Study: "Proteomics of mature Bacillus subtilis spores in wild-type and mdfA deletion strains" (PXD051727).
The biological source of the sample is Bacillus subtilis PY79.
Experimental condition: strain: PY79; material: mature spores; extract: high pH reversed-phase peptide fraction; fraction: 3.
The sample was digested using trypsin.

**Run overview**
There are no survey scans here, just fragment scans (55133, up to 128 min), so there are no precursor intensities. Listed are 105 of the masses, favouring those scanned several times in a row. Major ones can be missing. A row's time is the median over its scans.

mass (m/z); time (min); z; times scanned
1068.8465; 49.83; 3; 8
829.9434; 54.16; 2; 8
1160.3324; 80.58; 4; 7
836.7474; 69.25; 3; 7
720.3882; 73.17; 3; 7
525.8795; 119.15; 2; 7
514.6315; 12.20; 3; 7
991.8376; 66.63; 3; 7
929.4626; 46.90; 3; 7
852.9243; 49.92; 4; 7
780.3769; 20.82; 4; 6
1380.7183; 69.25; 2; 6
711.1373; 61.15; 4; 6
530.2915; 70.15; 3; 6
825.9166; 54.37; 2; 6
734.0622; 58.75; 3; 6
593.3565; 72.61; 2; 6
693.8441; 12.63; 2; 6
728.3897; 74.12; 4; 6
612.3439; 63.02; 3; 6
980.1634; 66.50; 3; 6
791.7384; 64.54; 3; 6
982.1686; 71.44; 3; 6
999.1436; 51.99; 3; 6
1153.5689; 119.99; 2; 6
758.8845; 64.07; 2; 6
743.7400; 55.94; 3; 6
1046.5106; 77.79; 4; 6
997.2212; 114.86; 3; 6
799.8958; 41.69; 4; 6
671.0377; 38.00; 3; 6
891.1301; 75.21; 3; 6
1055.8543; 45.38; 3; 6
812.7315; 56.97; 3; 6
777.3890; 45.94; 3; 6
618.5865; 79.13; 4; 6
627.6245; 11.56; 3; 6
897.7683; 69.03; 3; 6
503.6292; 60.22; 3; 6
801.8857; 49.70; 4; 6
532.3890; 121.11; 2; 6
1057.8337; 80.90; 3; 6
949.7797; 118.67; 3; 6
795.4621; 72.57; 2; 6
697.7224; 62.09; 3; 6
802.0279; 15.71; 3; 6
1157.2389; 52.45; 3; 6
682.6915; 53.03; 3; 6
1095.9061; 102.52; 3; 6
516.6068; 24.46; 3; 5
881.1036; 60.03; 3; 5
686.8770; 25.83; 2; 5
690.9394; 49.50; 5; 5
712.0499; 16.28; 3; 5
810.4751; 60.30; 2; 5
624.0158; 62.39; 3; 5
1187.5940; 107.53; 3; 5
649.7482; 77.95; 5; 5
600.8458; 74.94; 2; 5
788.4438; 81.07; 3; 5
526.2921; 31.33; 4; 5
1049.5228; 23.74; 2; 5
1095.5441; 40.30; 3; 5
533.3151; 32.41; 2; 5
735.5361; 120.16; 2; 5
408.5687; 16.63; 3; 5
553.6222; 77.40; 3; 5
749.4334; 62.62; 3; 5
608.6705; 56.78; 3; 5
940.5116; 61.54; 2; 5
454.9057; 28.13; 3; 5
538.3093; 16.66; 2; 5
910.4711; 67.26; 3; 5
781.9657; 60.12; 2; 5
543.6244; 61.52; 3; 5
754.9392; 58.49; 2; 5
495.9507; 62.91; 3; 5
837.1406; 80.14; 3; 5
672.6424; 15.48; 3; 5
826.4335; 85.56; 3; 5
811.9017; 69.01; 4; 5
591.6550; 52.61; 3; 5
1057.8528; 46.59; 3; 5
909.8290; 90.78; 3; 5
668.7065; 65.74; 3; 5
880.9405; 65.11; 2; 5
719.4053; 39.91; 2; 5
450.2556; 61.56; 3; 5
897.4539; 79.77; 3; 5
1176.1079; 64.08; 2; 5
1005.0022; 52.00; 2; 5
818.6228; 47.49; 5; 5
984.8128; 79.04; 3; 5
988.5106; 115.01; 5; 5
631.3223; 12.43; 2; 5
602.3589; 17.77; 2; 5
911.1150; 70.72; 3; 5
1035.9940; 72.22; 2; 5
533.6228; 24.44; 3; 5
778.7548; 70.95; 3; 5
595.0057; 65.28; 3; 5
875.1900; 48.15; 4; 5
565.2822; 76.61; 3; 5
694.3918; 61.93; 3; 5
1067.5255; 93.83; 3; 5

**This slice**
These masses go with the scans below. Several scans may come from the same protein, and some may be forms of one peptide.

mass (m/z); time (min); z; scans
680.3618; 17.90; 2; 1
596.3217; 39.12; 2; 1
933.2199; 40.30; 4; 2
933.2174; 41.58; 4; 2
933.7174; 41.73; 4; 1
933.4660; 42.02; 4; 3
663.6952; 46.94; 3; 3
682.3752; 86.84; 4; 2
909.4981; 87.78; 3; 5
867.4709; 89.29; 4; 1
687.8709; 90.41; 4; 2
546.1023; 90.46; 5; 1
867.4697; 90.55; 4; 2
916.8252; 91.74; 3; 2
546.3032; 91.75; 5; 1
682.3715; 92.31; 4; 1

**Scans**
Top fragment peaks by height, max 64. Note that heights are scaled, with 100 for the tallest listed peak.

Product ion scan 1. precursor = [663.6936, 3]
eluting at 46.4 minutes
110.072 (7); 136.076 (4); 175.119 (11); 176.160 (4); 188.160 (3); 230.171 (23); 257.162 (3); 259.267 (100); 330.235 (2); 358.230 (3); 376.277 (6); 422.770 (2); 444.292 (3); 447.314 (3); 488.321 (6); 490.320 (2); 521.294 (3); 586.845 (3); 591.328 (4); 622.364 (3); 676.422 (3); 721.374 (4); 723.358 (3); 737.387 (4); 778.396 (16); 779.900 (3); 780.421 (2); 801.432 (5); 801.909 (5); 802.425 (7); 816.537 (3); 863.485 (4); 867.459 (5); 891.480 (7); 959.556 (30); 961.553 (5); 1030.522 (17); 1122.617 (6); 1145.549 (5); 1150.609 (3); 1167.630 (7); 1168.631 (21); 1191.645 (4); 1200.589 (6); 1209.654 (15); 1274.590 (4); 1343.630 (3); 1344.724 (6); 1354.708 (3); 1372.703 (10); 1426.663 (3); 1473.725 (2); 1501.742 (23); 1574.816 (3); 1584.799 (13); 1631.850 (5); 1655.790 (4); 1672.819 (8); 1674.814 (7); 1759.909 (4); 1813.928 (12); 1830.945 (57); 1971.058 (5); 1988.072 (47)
Assignment: [+229.1629]-QK[+229.1629]EDYSYETIVR
Confidence: 99%
Next best: none found
From: Spore coat protein B (cotB, P07789)
Fragment annotation:
Y immonium	136.076
y(1)	175.119
cleaved tag	230.171
y(2)-NH3	257.162
a(1)	330.235
b(1)	358.230
b(3)++	422.770
y(4)	488.321
y(6)	780.421
b(9)++	801.909
a(3)	816.537
y(7)	867.459
b(4)	959.556
y(8)	1030.522
b(5)	1122.617
y(9)	1145.549
b(6)-H2O	1191.645
b(6)	1209.654
y(10)	1274.590
b(7)-H2O	1354.708
b(9)-H2O	1584.799
y(11)	1631.850

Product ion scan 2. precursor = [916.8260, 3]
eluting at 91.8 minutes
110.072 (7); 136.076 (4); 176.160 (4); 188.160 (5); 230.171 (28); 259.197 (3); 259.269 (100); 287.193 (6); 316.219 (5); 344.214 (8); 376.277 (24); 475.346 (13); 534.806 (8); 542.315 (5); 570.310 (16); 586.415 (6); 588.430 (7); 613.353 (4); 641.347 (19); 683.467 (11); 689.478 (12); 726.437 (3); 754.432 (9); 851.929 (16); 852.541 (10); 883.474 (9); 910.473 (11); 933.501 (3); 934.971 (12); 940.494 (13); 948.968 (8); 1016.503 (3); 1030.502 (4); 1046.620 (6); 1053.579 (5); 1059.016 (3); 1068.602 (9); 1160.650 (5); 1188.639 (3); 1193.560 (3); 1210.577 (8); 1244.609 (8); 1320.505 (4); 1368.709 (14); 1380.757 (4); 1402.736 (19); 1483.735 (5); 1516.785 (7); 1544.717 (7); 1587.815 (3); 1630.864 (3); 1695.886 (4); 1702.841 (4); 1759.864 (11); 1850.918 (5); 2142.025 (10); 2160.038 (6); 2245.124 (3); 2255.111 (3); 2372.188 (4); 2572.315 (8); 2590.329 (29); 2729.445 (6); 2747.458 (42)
Assignment: unknown

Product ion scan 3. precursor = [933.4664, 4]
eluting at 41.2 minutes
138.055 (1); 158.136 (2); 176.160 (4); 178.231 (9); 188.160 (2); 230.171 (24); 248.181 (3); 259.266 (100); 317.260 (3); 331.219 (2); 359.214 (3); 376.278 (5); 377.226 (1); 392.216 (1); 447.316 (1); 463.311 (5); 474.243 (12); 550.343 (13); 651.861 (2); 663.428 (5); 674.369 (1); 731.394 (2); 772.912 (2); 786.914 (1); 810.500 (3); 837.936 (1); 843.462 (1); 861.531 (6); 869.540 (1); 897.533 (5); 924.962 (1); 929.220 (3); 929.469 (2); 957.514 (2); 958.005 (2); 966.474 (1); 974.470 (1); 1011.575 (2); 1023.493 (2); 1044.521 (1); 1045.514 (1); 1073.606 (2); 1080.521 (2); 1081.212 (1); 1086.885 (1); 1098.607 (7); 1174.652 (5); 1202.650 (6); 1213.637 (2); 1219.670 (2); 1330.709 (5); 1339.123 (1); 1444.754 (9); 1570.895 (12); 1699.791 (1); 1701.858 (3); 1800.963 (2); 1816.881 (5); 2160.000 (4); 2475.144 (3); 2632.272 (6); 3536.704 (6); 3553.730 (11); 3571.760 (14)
Assignment: [+229.1629]-EDQK[+229.1629]NEQNQEDNN[+0.9840]DK[+229.1629]DSNSFISSK[+229.1629]
Confidence: 40%
Next best: [+229.1629]-EDQK[+229.1629]NEQNQEDNNDK[+229.1629]DSNSFISSK[+229.1629] picked at isotope +1 (prob. 30%); [+229.1629]-EDQK[+229.1629]NEQNQEDN[+0.9840]NDK[+229.1629]DSNSFISSK[+229.1629] (prob. 25%)
From: Spore coat protein B (cotB, P07789)
Fragment annotation (top candidate):
cleaved tag	230.171
a(1)	331.219
b(1)	359.214
y(1)	376.278
y(2)	463.311
b(2)	474.243
y(3)	550.343
y(4)	663.428
internal K[+229.1629]DSN	674.369
b(9)++	786.914
y(5)	810.500
y(11)++	843.462
y(6)	897.533
prec-NH3++++	929.220
prec-NH3++++ isotope	929.469
y(13)++	958.005
b(19)+++	974.470
y(7)	1011.575
b(5)	1073.606
y(8)	1098.607
a(6)	1174.652
b(6)	1202.650
y(9)	1213.637
b(7)	1330.709
b(8)	1444.754
y(10)	1570.895
b(10)	1701.858
y(12)	1800.963
b(11)	1816.881

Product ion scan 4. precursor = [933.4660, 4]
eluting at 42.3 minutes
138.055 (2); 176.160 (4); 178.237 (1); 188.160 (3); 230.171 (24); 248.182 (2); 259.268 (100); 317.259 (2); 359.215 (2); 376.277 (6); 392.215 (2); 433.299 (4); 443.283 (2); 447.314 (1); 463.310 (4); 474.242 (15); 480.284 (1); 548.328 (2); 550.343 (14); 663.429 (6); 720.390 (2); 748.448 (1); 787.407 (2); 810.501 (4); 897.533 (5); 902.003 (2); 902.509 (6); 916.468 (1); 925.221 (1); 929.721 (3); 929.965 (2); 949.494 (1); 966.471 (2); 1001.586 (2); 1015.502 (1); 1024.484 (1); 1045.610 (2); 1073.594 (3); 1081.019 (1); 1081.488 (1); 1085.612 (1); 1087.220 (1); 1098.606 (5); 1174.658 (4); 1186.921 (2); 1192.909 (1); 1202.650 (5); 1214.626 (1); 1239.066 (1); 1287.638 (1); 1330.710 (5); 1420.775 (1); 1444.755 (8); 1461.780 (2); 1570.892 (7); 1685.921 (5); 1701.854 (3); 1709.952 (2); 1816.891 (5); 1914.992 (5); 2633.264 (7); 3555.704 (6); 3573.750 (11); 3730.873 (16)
Assignment: [+229.1629]-EDQK[+229.1629]NEQNQEDN[+0.9840]NDK[+229.1629]DSNSFISSK[+229.1629]
Confidence: 55%
Next best: [+229.1629]-EDQK[+229.1629]NEQNQEDNN[+0.9840]DK[+229.1629]DSNSFISSK[+229.1629] (prob. 40%)
From: Spore coat protein B (cotB, P07789)
Fragment annotation (top candidate):
cleaved tag	230.171
b(1)	359.215
y(1)	376.277
y(2)	463.310
b(2)	474.242
b(4)++	480.284
y(3)	550.343
y(4)	663.429
y(5)	810.501
y(6)	897.533
y(13)-NH3++	949.494
y(8)	1098.606
a(6)	1174.658
b(6)	1202.650
b(7)	1330.710
b(8)	1444.755
y(10)	1570.892
y(11)	1685.921
b(10)	1701.854
b(11)	1816.891
y(13)	1914.992
b(16)	2633.264
prec	3730.873

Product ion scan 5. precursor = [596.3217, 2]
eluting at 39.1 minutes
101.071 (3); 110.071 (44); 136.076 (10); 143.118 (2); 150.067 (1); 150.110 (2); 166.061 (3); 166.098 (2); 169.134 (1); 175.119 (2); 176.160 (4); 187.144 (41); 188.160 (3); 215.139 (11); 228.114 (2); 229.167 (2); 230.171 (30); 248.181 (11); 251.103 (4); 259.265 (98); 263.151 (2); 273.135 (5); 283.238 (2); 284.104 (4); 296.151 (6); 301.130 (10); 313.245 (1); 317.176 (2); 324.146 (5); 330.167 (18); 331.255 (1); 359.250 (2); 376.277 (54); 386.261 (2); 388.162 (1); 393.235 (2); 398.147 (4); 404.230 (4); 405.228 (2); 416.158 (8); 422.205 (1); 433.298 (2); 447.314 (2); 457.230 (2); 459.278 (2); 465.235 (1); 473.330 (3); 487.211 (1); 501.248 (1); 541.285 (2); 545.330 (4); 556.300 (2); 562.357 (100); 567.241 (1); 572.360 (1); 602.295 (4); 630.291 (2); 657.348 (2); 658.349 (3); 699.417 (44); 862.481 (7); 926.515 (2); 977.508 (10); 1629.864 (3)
Assignment: TIDYHWK[+229.1629]
Confidence: 95%
Next best: none found
From: Spore coat protein B (cotB, P07789)
Fragment annotation:
H immonium	110.071
Y immonium	136.076
a(2)	187.144
b(2)	215.139
cleaved tag	230.171
internal YH-CO	273.135
internal HW-CO	296.151
internal YH	301.130
internal HW	324.146
b(3)	330.167
y(1)-NH3	359.250
y(1)	376.277
internal DYH	416.158
internal YHW	487.211
y(2)-NH3	545.330
y(2)	562.357
a(5)	602.295
b(5)	630.291
y(3)	699.417
y(4)	862.481
y(5)	977.508

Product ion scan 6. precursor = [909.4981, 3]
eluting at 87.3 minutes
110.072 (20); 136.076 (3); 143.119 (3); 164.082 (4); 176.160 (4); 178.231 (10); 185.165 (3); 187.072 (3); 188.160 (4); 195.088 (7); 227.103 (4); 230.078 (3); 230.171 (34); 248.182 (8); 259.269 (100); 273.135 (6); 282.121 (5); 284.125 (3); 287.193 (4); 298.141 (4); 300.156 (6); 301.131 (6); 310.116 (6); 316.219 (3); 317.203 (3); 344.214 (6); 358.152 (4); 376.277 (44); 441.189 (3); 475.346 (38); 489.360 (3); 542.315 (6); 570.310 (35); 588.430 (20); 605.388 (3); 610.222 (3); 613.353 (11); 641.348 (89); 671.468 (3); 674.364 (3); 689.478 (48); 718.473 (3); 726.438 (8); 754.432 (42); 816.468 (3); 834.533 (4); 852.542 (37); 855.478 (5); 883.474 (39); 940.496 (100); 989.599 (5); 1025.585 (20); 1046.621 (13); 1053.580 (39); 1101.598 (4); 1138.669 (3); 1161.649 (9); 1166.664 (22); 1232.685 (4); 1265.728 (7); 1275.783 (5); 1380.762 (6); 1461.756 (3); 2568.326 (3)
Assignment: [+229.1629]-GGPEAIEGILVDNADGHYTIVK[+229.1629]
Confidence: 99%
Next best: none found
From: Spore coat protein B (cotB, P07789)
Fragment annotation:
H immonium	110.072
Y immonium	136.076
internal EG	187.072
internal GH	195.088
internal PE	227.103
internal DN	230.078
cleaved tag	230.171
internal HY-CO	273.135
internal GPE	284.125
b(1)	287.193
internal PEA	298.141
internal IEG	300.156
internal HY	301.131
internal DGH	310.116
a(2)	316.219
b(2)	344.214
internal GHY	358.152
y(1)	376.277
y(2)	475.346
a(4)	542.315
b(4)	570.310
y(3)	588.430
a(5)	613.353
b(5)	641.348
y(4)-H2O	671.468
y(4)	689.478
a(6)	726.438
b(6)	754.432
y(5)-H2O	834.533
y(5)	852.542
a(7)	855.478
b(7)	883.474
b(8)	940.496
y(6)	989.599
a(9)	1025.585
y(7)	1046.621
b(9)	1053.580
a(10)	1138.669
y(8)	1161.649
b(10)	1166.664
y(9)	1232.685
b(11)	1265.728
b(12)	1380.762
y(11)	1461.756

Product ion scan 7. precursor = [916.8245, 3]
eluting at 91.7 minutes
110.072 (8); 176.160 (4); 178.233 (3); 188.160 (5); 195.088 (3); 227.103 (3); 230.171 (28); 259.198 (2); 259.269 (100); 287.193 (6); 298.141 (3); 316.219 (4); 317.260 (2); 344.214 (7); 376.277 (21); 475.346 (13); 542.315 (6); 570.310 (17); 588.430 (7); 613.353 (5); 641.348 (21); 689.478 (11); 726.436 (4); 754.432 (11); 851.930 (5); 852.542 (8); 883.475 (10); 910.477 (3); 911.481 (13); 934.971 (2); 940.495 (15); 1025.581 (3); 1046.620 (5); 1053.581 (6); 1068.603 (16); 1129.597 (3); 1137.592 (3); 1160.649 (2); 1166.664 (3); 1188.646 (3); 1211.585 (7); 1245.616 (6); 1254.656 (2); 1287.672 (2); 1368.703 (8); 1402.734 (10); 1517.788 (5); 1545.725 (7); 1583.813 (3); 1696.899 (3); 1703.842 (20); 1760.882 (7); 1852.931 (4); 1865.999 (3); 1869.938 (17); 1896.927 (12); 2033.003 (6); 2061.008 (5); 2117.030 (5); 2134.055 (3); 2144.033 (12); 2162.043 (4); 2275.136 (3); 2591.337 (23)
Relative to scan 6, this peptide measures about 21.98 Da heavier. Shared peaks include that scan's b(9), b(10), y(1), y(2), y(3), y(4), y(5) and y(7). Shifted by that mass: scan 6's b(12) to 1402.734.
Assignment: [+229.1629]-GGPEAIEGILVDNADGHYTIVK[+229.1629] plus a sodium ion in place of a proton (+21.982 Da), site not determined
Confidence: 90%
Next best: none found
From: Spore coat protein B (cotB, P07789)
Fragment annotation:
H immonium	110.072
cleaved tag	230.171
a(1)	259.198
b(1)	287.193
internal PEA	298.141
a(2)	316.219
b(2)	344.214
y(1)	376.277
y(2)	475.346
a(4)	542.315
b(4)	570.310
y(3)	588.430
a(5)	613.353
b(5)	641.348
y(4)	689.478
a(6)	726.436
b(6)	754.432
y(5)	852.542
b(7)	883.475
b(8)	940.495
a(9)	1025.581
y(7)	1046.620
b(9)	1053.581
b(10)	1166.664
b(12)	1402.734
y(15)	1865.999
b(17)	1896.927
b(19)-NH3	2144.033

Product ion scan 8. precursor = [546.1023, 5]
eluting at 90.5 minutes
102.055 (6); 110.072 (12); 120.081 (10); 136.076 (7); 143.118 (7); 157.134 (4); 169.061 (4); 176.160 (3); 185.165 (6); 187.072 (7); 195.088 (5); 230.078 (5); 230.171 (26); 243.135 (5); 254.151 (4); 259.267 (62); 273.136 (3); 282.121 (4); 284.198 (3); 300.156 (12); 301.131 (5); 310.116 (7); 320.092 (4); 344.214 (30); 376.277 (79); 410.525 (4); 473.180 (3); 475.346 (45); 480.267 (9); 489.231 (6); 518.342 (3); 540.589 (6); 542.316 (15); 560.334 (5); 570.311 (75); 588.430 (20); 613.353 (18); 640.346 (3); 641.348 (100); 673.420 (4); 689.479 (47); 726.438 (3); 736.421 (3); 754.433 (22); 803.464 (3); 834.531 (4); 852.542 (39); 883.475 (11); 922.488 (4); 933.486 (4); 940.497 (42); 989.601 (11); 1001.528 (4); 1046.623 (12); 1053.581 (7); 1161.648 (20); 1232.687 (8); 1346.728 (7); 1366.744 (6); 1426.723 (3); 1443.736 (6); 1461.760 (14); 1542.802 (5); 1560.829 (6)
Same neutral mass as scan 6, at another charge, but 3 min later. Shared peaks include scan 6's y(3), y(4), y(5), y(6), y(7), y(8), y(9) and y(11).
Assignment: [+229.1629]-GGPEAIEGILVDNADGHYTIVK[+229.1629]
Confidence: 99%
Next best: none found
From: Spore coat protein B (cotB, P07789)
Fragment annotation:
E immonium	102.055
H immonium	110.072
Y immonium	136.076
internal EG-H2O	169.061
internal EG	187.072
internal GH	195.088
internal DN	230.078
cleaved tag	230.171
internal IE	243.135
internal HY-CO	273.136
internal GIL	284.198
internal IEG	300.156
internal HY	301.131
internal DGH	310.116
b(2)	344.214
y(1)	376.277
internal DGHY	473.180
y(2)	475.346
a(4)	542.316
b(4)	570.311
y(3)	588.430
a(5)	613.353
b(5)	641.348
y(4)	689.479
a(6)	726.438
b(6)-H2O	736.421
b(6)	754.433
y(5)-H2O	834.531
y(5)	852.542
b(7)	883.475
b(8)-H2O	922.488
b(8)	940.497
y(6)	989.601
y(7)	1046.623
b(9)	1053.581
y(8)	1161.648
y(9)	1232.687
y(10)	1346.728
y(11)-H2O	1443.736
y(11)	1461.760
y(12)	1560.829

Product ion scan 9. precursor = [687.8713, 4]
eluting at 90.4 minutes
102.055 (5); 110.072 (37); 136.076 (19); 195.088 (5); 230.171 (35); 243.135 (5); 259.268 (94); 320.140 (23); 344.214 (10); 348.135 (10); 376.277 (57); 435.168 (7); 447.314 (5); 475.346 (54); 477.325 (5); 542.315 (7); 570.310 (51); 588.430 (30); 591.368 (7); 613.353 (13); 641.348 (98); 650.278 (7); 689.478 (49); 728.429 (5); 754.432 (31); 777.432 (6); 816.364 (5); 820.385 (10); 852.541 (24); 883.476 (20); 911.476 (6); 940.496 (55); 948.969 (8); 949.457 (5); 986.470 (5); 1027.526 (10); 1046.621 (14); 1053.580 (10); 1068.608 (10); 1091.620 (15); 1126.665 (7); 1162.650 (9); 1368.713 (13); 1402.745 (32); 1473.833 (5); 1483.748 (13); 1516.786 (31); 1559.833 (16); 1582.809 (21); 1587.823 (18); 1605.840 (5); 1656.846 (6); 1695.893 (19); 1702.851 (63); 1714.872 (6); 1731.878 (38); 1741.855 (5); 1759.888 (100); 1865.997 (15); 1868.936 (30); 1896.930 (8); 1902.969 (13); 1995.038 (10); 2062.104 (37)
Same neutral mass as scan 7, at another charge. Recurring here: that scan's b(17), y(1), y(2), y(3), y(4), y(5), y(7) and y(15).
Assignment: [+229.1629]-GGPEAIEGILVDNADGHYTIVK[+229.1629] with a sodium ion in place of a proton (+21.982 Da) (unlocalised)
Confidence: 90%
Next best: none found
From: Spore coat protein B (cotB, P07789)
Fragment annotation:
E immonium	102.055
H immonium	110.072
Y immonium	136.076
internal GH	195.088
cleaved tag	230.171
internal IE	243.135
b(2)	344.214
y(1)	376.277
y(2)	475.346
a(4)	542.315
b(4)	570.310
y(3)	588.430
a(5)	613.353
b(5)	641.348
y(4)	689.478
b(6)	754.432
y(5)	852.541
b(7)	883.476
b(8)	940.496
b(17)++	948.969
y(7)	1046.621
b(9)	1053.580
b(12)	1402.745
y(11)	1483.748
b(13)	1516.786
a(14)	1559.833
y(12)	1582.809
b(14)	1587.823
y(13)	1695.893
b(15)	1702.851
a(16)	1731.878
b(16)-H2O	1741.855
b(16)	1759.888
y(15)	1865.997
a(17)	1868.936
b(17)	1896.930
y(16)	1995.038

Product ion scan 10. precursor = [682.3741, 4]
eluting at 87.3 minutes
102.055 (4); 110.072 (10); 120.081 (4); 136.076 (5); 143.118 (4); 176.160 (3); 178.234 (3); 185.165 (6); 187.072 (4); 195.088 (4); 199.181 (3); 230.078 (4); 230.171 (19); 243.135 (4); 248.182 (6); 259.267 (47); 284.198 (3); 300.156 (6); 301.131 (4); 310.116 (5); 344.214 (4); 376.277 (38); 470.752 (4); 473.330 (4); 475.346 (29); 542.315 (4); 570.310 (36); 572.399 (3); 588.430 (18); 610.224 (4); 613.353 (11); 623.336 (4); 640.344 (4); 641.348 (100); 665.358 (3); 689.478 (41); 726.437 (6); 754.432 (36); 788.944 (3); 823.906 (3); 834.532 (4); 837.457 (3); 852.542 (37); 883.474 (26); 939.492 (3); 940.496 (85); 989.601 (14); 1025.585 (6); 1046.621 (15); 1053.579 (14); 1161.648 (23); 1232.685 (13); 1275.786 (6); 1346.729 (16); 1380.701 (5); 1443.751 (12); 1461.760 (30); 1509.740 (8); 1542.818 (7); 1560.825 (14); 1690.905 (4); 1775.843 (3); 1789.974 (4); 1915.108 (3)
The same neutral mass as scan 6, at another charge and at about the same time. Recurring here: scan 6's y(3), y(4), y(5), y(6), y(7), y(8), y(9) and y(11).
Assignment: [+229.1629]-GGPEAIEGILVDNADGHYTIVK[+229.1629]
Confidence: 99%
Next best: none found
From: Spore coat protein B (cotB, P07789)
Fragment annotation:
E immonium	102.055
H immonium	110.072
Y immonium	136.076
internal EG	187.072
internal GH	195.088
internal DN	230.078
cleaved tag	230.171
internal IE	243.135
internal GIL	284.198
internal IEG	300.156
internal HY	301.131
internal DGH	310.116
b(2)	344.214
y(1)	376.277
y(2)	475.346
a(4)	542.315
b(4)	570.310
y(3)	588.430
a(5)	613.353
b(5)-H2O	623.336
b(5)	641.348
y(10)-NH3++	665.358
y(4)	689.478
a(6)	726.437
b(6)	754.432
y(5)-H2O	834.532
y(13)++	837.457
y(5)	852.542
b(7)	883.474
b(8)	940.496
y(6)	989.601
a(9)	1025.585
y(7)	1046.621
b(9)	1053.579
y(8)	1161.648
y(9)	1232.685
y(10)	1346.729
y(11)-H2O	1443.751
y(11)	1461.760
y(12)-H2O	1542.818
y(12)	1560.825

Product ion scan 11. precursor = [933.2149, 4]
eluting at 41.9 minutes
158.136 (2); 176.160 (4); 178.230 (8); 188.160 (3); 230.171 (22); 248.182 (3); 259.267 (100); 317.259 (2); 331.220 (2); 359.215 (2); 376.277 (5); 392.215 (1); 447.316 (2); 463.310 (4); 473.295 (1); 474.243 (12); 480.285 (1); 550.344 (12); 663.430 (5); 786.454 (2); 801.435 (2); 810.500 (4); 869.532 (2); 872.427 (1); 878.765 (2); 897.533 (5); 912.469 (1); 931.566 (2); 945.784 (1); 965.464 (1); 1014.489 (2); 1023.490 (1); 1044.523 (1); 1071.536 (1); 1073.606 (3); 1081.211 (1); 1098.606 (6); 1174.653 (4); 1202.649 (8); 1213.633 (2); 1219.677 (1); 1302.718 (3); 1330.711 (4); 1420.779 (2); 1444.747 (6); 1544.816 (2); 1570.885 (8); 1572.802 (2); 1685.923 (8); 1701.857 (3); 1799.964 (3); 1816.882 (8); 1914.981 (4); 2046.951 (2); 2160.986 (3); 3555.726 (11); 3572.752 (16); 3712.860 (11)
Assignment: [+229.1629]-EDQK[+229.1629]NEQNQEDNNDK[+229.1629]DSNSFISSK[+229.1629]
Confidence: 90%
Next best: none found
From: Spore coat protein B (cotB, P07789)
Fragment annotation:
cleaved tag	230.171
a(1)	331.220
b(1)	359.215
y(1)	376.277
y(2)	463.310
b(2)	474.243
b(4)++	480.285
y(3)	550.344
y(4)	663.430
y(5)	810.500
y(6)	897.533
b(5)	1073.606
y(8)	1098.606
a(6)	1174.653
b(6)	1202.649
y(9)	1213.633
a(7)	1302.718
b(7)	1330.711
b(8)	1444.747
a(9)	1544.816
y(10)	1570.885
b(9)	1572.802
y(11)	1685.923
b(10)	1701.857
y(12)	1799.964
b(11)	1816.882

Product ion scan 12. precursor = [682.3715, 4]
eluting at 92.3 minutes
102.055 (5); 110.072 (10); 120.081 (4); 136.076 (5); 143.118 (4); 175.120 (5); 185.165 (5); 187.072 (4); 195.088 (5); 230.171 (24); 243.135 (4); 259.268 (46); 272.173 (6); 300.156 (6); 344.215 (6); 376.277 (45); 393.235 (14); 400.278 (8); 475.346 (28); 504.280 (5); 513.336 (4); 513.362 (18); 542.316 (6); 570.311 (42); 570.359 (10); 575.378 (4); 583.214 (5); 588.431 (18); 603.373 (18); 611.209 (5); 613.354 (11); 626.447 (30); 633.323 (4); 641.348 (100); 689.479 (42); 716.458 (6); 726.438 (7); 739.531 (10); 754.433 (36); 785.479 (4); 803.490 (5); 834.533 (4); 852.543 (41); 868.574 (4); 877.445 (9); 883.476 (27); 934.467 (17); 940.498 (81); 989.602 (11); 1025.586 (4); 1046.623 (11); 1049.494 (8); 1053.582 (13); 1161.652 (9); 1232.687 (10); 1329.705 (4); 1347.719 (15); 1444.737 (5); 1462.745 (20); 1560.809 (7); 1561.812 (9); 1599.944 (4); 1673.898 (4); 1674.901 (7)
The same precursor as scan 10, but 5 min later. Shared peaks include that scan's y(2), y(3), y(4), y(5), y(6), y(7), y(8) and y(9).
Assignment: [+229.1629]-GGPEAIEGILVDNADGHYTIVK[+229.1629]
Confidence: 99%
Next best: none found
From: Spore coat protein B (cotB, P07789)
Fragment annotation:
E immonium	102.055
H immonium	110.072
Y immonium	136.076
internal EG	187.072
internal GH	195.088
cleaved tag	230.171
internal IE	243.135
internal IEG	300.156
b(2)	344.215
y(1)	376.277
y(2)	475.346
a(4)	542.316
b(4)	570.311
y(3)	588.431
a(5)	613.354
b(5)	641.348
y(4)	689.479
a(6)	726.438
b(6)	754.433
y(5)-H2O	834.533
y(5)	852.543
b(7)	883.476
b(8)	940.498
y(6)	989.602
a(9)	1025.586
y(7)	1046.623
b(9)	1053.582
y(8)	1161.652
y(9)	1232.687
y(10)-NH3	1329.705
y(11)-NH3	1444.737

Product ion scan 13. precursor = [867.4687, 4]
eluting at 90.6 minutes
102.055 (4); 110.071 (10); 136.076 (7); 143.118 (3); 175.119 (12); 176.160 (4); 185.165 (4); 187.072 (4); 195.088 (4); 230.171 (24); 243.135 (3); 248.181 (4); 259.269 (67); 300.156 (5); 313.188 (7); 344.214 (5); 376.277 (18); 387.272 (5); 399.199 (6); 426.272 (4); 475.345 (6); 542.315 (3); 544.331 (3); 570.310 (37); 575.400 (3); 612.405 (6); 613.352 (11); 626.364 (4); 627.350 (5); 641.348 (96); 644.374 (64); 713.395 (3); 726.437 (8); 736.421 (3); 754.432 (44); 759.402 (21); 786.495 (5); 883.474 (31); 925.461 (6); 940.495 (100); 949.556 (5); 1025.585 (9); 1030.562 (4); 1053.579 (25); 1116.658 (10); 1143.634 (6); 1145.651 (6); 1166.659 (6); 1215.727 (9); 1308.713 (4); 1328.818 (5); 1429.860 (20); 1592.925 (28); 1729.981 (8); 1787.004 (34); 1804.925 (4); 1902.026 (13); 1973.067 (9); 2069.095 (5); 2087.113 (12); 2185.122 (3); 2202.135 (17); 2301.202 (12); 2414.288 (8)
Relative to scan 8, this peptide measures about 740.37 Da heavier. The peaks in common include scan 8's b(2), b(4), b(5), b(6), b(7), b(8) and b(9). Shifted by that mass: that scan's y(1) to 1116.658 (y(7) here), y(2) to 1215.727 (y(8) here), y(3) to 1328.818 (y(9) here), y(4) to 1429.860 (y(10) here), y(5) to 1592.925 (y(11) here).
Assignment: [+229.1629]-GGPEAIEGILVDNADGHYTIVK[+229.1629]N[+0.9840]QEVLR
Confidence: 99%
Next best: none found
From: Spore coat protein B (cotB, P07789)
Fragment annotation:
E immonium	102.055
H immonium	110.071
Y immonium	136.076
y(1)	175.119
internal EG	187.072
internal GH	195.088
cleaved tag	230.171
internal IE	243.135
internal IEG	300.156
b(2)	344.214
y(3)	387.272
a(4)	542.315
b(4)	570.310
a(5)	613.352
y(5)-H2O	626.364
y(5)-NH3	627.350
b(5)	641.348
y(5)	644.374
a(6)	726.437
b(6)-H2O	736.421
b(6)	754.432
y(6)	759.402
b(7)	883.474
b(8)	940.495
a(9)	1025.585
b(9)	1053.579
y(7)	1116.658
b(10)	1166.659
y(8)	1215.727
y(9)	1328.818
y(10)	1429.860
y(11)	1592.925
y(12)	1729.981
y(13)	1787.004
y(14)	1902.026
y(15)	1973.067
y(16)-H2O	2069.095
y(16)	2087.113
y(17)-NH3	2185.122
y(17)	2202.135
y(18)	2301.202
y(19)	2414.288

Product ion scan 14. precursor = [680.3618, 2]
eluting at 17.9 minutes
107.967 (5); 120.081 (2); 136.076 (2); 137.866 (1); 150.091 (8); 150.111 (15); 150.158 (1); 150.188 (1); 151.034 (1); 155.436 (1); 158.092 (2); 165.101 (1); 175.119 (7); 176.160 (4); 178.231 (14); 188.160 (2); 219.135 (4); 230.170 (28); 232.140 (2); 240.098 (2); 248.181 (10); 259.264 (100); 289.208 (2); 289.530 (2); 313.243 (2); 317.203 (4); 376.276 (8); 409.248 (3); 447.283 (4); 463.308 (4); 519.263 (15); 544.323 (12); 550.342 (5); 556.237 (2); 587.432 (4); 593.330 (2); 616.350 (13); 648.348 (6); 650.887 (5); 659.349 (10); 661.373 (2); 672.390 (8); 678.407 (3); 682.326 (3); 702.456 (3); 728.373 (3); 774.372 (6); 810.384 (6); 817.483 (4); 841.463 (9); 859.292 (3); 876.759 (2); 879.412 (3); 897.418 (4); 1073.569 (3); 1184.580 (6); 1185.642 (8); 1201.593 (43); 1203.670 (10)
Assignment: [+229.1629]-SSDYQSSK[+229.1629]
Confidence: 99%
Next best: none found
From: Spore coat protein B (cotB, P07789)
Fragment annotation:
Y immonium	136.076
cleaved tag	230.170
a(1)	289.208
b(1)	317.203
y(1)	376.276
y(2)	463.308
b(3)	519.263
y(3)	550.342
y(4)-NH3	661.373
b(4)	682.326
b(5)	810.384
y(5)	841.463
b(6)-H2O	879.412
b(6)	897.418

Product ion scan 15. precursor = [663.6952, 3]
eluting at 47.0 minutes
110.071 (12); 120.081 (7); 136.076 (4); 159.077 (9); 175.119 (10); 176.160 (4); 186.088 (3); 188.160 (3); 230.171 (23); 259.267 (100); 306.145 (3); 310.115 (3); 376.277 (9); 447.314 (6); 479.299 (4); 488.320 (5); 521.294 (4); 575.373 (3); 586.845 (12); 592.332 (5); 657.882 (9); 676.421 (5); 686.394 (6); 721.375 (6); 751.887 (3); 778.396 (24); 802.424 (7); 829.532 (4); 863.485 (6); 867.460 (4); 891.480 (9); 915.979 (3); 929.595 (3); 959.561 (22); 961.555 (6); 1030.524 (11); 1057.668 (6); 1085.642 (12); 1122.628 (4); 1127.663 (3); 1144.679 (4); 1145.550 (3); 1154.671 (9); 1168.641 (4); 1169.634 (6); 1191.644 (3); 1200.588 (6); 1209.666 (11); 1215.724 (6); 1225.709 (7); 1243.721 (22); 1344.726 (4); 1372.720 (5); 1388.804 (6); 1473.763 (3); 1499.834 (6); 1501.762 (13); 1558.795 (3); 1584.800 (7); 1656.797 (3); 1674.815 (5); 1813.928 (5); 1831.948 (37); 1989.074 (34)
Same precursor as scan 1. Recurring here: that scan's b(4), b(5), b(6), y(1), y(4), y(7), y(8) and y(9).
Assignment: [+229.1629]-QK[+229.1629]EDYSYETIVR
Confidence: 95%
Next best: none found
From: Spore coat protein B (cotB, P07789)
Fragment annotation:
Y immonium	136.076
y(1)	175.119
cleaved tag	230.171
y(4)	488.320
y(7)	867.460
b(4)	959.561
y(8)	1030.524
b(5)	1122.628
y(9)	1145.550
b(6)-H2O	1191.644
b(6)	1209.666
a(7)	1344.726
b(7)	1372.720
a(8)	1473.763
b(8)	1501.762
b(9)-H2O	1584.800
prec	1989.074
Probable co-eluting peptide: [+229.1629]-GYAAEGIHGDLTQAK[+229.1629] (3+), giving y(1) 376.277, y(2) 447.314, b(3) 521.294, y(3) 575.373, b(4) 592.332, y(4) 676.421, b(5) 721.375, b(6) 778.396, b(7) 891.480, y(7) 961.555, b(10) 1200.588

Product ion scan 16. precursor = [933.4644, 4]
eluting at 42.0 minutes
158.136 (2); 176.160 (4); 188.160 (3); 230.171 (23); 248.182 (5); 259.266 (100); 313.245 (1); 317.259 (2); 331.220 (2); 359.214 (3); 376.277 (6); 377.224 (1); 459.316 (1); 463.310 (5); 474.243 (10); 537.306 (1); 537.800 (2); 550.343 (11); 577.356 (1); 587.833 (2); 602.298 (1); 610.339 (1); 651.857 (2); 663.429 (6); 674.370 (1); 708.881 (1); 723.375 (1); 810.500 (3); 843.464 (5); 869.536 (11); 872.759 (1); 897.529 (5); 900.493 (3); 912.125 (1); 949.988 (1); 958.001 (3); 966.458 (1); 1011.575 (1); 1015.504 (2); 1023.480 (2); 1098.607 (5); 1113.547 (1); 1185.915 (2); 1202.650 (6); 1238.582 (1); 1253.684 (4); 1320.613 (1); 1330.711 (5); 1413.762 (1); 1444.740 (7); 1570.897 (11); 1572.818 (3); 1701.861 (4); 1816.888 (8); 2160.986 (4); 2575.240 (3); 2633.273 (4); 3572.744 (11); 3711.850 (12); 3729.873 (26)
Against scan 11, this peptide measures about 1.00 Da heavier. The peaks in common include scan 11's y(1), y(2), y(3), y(4), y(5), y(6), y(8) and y(10).
Assignment: [+229.1629]-EDQK[+229.1629]NEQNQEDN[+0.9840]NDK[+229.1629]DSNSFISSK[+229.1629]
Confidence: 95%
Next best: [+229.1629]-EDQK[+229.1629]NEQNQEDNN[+0.9840]DK[+229.1629]DSNSFISSK[+229.1629] (prob. 5%)
From: Spore coat protein B (cotB, P07789)
Fragment annotation (top candidate):
cleaved tag	230.171
a(1)	331.220
b(1)	359.214
y(1)	376.277
y(2)	463.310
b(2)	474.243
b(5)++	537.306
y(3)	550.343
b(3)	602.298
y(4)	663.429
internal K[+229.1629]DSN	674.370
y(5)	810.500
y(11)++	843.464
y(6)	897.529
y(12)++	900.493
y(13)++	958.001
b(12)++	966.458
y(7)	1011.575
y(14)++	1015.504
b(13)++	1023.480
y(8)	1098.607
b(6)	1202.650
b(7)	1330.711
b(8)	1444.740
y(10)	1570.897
b(9)	1572.818
b(10)	1701.861
b(11)	1816.888
b(14)	2160.986
b(16)	2633.273

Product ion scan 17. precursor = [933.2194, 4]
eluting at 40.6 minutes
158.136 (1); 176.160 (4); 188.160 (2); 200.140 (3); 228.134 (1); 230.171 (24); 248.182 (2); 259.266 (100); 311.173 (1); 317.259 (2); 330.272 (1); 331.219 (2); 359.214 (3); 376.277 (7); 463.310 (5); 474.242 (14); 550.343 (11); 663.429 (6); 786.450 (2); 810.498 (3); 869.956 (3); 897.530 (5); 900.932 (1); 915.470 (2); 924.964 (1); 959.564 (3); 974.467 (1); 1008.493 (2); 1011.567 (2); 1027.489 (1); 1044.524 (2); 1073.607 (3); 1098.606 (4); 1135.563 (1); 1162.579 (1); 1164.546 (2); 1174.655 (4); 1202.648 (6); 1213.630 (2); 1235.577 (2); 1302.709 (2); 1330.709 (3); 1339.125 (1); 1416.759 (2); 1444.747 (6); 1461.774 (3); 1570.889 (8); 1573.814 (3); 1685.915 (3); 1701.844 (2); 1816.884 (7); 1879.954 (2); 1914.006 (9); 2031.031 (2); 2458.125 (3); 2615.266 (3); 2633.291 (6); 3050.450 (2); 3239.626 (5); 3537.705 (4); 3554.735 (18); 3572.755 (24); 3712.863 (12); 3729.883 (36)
Same precursor as scan 11. Shared peaks include scan 11's y(3), y(4), y(5), y(6), y(8), y(9), y(10) and y(11).
Assignment: [+229.1629]-EDQK[+229.1629]NEQNQEDNNDK[+229.1629]DSNSFISSK[+229.1629]
Confidence: 99%
Next best: none found
From: Spore coat protein B (cotB, P07789)
Fragment annotation:
cleaved tag	230.171
a(1)	331.219
b(1)	359.214
y(1)	376.277
y(2)	463.310
b(2)	474.242
y(3)	550.343
y(4)	663.429
y(5)	810.498
y(6)	897.530
b(4)	959.564
y(7)	1011.567
b(5)	1073.607
y(8)	1098.606
a(6)	1174.655
b(6)	1202.648
y(9)	1213.630
a(7)	1302.709
b(7)	1330.709
a(8)	1416.759
b(8)	1444.747
y(10)	1570.889
y(11)	1685.915
b(10)	1701.844
b(11)	1816.884
y(13)	1914.006
b(16)-NH3	2615.266
b(20)-NH3	3050.450
y(22)-NH3	3239.626
prec	3729.883

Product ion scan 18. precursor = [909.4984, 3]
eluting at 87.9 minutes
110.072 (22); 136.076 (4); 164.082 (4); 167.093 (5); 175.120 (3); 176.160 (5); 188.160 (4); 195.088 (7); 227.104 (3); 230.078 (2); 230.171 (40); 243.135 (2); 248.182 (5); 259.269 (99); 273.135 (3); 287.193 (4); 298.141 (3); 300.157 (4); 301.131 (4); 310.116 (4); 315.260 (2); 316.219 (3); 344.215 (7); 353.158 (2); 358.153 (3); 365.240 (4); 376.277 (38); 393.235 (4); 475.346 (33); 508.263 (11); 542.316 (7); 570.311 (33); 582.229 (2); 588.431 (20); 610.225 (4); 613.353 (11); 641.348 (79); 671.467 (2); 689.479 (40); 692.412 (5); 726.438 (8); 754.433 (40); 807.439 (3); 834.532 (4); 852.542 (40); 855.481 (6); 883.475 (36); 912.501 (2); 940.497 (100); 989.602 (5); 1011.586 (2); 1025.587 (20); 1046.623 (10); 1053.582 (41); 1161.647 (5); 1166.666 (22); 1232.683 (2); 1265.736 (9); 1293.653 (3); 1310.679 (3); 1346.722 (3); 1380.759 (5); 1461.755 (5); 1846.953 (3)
The same precursor as scan 6. Recurring here: that scan's y(3), y(4), y(5), y(6), y(7), y(8), y(9) and y(11).
Assignment: [+229.1629]-GGPEAIEGILVDNADGHYTIVK[+229.1629]
Confidence: 99%
Next best: none found
From: Spore coat protein B (cotB, P07789)
Fragment annotation:
H immonium	110.072
Y immonium	136.076
internal GH-CO	167.093
internal GH	195.088
internal PE	227.104
internal DN	230.078
cleaved tag	230.171
internal IE	243.135
internal HY-CO	273.135
b(1)	287.193
internal PEA	298.141
internal IEG	300.157
internal HY	301.131
internal DGH	310.116
a(2)	316.219
b(2)	344.215
internal GHY	358.153
y(1)	376.277
y(2)	475.346
a(4)	542.316
b(4)	570.311
y(3)	588.431
a(5)	613.353
b(5)	641.348
y(4)-H2O	671.467
y(4)	689.479
a(6)	726.438
b(6)	754.433
y(5)-H2O	834.532
y(5)	852.542
a(7)	855.481
b(7)	883.475
a(8)	912.501
b(8)	940.497
y(6)	989.602
a(9)	1025.587
y(7)	1046.623
b(9)	1053.582
y(8)	1161.647
b(10)	1166.666
y(9)	1232.683
b(11)	1265.736
y(10)	1346.722
b(12)	1380.759
y(11)	1461.755

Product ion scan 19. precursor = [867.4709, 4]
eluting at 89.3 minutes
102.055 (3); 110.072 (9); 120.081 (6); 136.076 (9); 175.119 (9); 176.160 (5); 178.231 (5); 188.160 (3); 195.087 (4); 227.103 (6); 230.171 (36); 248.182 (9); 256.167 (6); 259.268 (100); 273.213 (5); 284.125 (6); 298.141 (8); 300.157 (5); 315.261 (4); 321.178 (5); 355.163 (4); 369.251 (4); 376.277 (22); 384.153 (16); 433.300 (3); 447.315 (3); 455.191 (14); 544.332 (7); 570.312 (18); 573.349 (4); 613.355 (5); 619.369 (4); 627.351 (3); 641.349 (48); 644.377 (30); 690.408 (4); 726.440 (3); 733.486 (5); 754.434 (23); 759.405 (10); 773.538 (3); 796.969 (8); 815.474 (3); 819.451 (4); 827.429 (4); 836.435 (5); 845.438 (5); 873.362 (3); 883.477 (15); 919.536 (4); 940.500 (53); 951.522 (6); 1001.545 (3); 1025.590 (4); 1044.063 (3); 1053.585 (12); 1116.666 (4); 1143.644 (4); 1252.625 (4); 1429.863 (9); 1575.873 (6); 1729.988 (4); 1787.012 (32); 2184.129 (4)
The same precursor as scan 13. The peaks in common include scan 13's b(9), y(1), y(5), y(6), y(7), y(10), y(12) and y(13).
Assignment: [+229.1629]-GGPEAIEGILVDNADGHYTIVK[+229.1629]N[+0.9840]QEVLR
Confidence: 99%
Next best: none found
From: Spore coat protein B (cotB, P07789)
Fragment annotation:
E immonium	102.055
H immonium	110.072
Y immonium	136.076
y(1)	175.119
internal GH	195.087
internal PE	227.103
cleaved tag	230.171
internal GPE	284.125
internal PEA	298.141
internal IEG	300.157
internal GPEA	355.163
b(4)	570.312
a(5)	613.355
y(5)-NH3	627.351
b(5)	641.349
y(5)	644.377
a(6)	726.440
b(6)	754.434
y(6)	759.405
y(11)++	796.969
b(7)	883.477
b(8)	940.500
y(14)++	951.522
a(9)	1025.590
y(16)++	1044.063
b(9)	1053.585
y(7)	1116.666
y(10)	1429.863
y(12)	1729.988
y(13)	1787.012
y(17)-H2O	2184.129

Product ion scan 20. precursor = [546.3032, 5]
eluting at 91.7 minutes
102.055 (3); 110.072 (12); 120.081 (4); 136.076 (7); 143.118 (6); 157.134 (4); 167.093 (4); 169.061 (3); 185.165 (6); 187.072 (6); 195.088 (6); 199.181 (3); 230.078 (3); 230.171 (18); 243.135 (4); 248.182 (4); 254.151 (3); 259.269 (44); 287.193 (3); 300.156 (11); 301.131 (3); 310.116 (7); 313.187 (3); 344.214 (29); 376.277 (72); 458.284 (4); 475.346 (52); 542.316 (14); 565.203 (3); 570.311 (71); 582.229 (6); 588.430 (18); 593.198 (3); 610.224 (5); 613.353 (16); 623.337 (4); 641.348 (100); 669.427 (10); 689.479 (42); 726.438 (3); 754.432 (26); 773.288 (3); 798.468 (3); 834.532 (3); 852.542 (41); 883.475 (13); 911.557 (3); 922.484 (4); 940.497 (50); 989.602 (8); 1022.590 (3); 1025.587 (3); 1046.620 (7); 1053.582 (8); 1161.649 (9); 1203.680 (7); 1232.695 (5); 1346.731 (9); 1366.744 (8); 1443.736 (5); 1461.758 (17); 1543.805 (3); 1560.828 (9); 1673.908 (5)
Assignment: [+229.1629]-GGPEAIEGILVDNADGHYTIVK[+229.1629] picked at isotope +1
Confidence: 99%
Next best: none found
From: Spore coat protein B (cotB, P07789)
Fragment annotation:
E immonium	102.055
H immonium	110.072
Y immonium	136.076
internal GH-CO	167.093
internal EG-H2O	169.061
internal EG	187.072
internal GH	195.088
internal DN	230.078
cleaved tag	230.171
internal IE	243.135
b(1)	287.193
internal IEG	300.156
internal HY	301.131
internal DGH	310.116
b(2)	344.214
y(1)	376.277
y(2)	475.346
a(4)	542.316
b(4)	570.311
y(3)	588.430
a(5)	613.353
b(5)-H2O	623.337
b(5)	641.348
y(4)	689.479
a(6)	726.438
b(6)	754.432
y(5)-H2O	834.532
y(5)	852.542
b(7)	883.475
b(8)-H2O	922.484
b(8)	940.497
y(6)	989.602
a(9)	1025.587
y(7)	1046.620
b(9)	1053.582
y(8)	1161.649
y(9)	1232.695
y(10)	1346.731
y(11)-H2O	1443.736
y(11)	1461.758
y(12)-NH3	1543.805
y(12)	1560.828
y(13)	1673.908

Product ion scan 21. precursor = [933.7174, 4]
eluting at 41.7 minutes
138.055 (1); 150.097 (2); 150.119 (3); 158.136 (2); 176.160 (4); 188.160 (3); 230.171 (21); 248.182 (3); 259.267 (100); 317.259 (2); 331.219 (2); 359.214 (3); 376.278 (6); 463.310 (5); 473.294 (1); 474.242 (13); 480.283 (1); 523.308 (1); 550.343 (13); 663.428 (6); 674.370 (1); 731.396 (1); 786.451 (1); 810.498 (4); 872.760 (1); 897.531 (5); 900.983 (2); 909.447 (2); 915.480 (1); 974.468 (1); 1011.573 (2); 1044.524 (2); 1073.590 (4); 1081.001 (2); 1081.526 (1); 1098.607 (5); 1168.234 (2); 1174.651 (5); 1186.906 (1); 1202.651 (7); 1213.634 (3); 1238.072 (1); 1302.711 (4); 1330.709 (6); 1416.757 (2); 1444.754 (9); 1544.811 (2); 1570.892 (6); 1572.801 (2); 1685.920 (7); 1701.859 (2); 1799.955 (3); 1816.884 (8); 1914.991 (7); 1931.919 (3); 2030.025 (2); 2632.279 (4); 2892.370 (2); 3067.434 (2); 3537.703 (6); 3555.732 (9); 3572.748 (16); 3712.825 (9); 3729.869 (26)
Assignment: [+229.1629]-EDQK[+229.1629]NEQNQEDNN[+0.9840]DK[+229.1629]DSNSFISSK[+229.1629] picked at isotope +1
Confidence: 90%
Next best: none found
From: Spore coat protein B (cotB, P07789)
Fragment annotation:
cleaved tag	230.171
a(1)	331.219
b(1)	359.214
y(1)	376.278
y(2)	463.310
b(2)	474.242
b(4)++	480.283
y(3)	550.343
y(4)	663.428
internal K[+229.1629]DSN	674.370
y(5)	810.498
y(6)	897.531
y(12)++	900.983
b(19)+++	974.468
y(7)	1011.573
b(14)++	1081.001
y(8)	1098.607
a(6)	1174.651
b(6)	1202.651
y(9)	1213.634
a(7)	1302.711
b(7)	1330.709
a(8)	1416.757
b(8)	1444.754
a(9)	1544.811
y(10)	1570.892
b(9)	1572.801
y(11)	1685.920
b(10)	1701.859
b(11)	1816.884
y(13)	1914.991
y(14)	2030.025

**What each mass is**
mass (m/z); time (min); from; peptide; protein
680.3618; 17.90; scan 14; [+229.1629]-SSDYQSSK[+229.1629]; cotB
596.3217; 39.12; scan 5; TIDYHWK[+229.1629]; cotB
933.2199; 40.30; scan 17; [+229.1629]-EDQK[+229.1629]NEQNQEDNNDK[+229.1629]DSNSFISSK[+229.1629]; cotB
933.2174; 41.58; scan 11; [+229.1629]-EDQK[+229.1629]NEQNQEDNNDK[+229.1629]DSNSFISSK[+229.1629]; cotB
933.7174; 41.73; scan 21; [+229.1629]-EDQK[+229.1629]NEQNQEDNN[+0.9840]DK[+229.1629]DSNSFISSK[+229.1629] picked at isotope +1; cotB
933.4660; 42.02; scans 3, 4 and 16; [+229.1629]-EDQK[+229.1629]NEQNQEDN[+0.9840]NDK[+229.1629]DSNSFISSK[+229.1629] (site uncertain); cotB
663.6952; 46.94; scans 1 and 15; [+229.1629]-QK[+229.1629]EDYSYETIVR; cotB
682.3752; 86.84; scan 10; [+229.1629]-GGPEAIEGILVDNADGHYTIVK[+229.1629]; cotB
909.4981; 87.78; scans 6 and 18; [+229.1629]-GGPEAIEGILVDNADGHYTIVK[+229.1629]; cotB
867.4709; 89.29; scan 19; [+229.1629]-GGPEAIEGILVDNADGHYTIVK[+229.1629]N[+0.9840]QEVLR; cotB
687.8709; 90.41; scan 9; [+229.1629]-GGPEAIEGILVDNADGHYTIVK[+229.1629] + a sodium ion in place of a proton (+21.982 Da) (site open); cotB
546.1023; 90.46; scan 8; [+229.1629]-GGPEAIEGILVDNADGHYTIVK[+229.1629]; cotB
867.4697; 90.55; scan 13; [+229.1629]-GGPEAIEGILVDNADGHYTIVK[+229.1629]N[+0.9840]QEVLR; cotB
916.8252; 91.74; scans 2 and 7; [+229.1629]-GGPEAIEGILVDNADGHYTIVK[+229.1629] + a sodium ion in place of a proton (+21.982 Da) (site open); cotB
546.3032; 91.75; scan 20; [+229.1629]-GGPEAIEGILVDNADGHYTIVK[+229.1629] picked at isotope +1; cotB
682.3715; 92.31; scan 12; [+229.1629]-GGPEAIEGILVDNADGHYTIVK[+229.1629]; cotB

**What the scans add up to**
- Scans 1, 3, 4, 5, 6, 7, 8, 9, 10, 11, 12, 13, 14, 15, 16, 17, 18, 19, 20 and 21: 6 peptides of Spore coat protein B (cotB, P07789). These scans cover residues 185-212, 232-255, 296-303 and 359-377 of its 380 residues.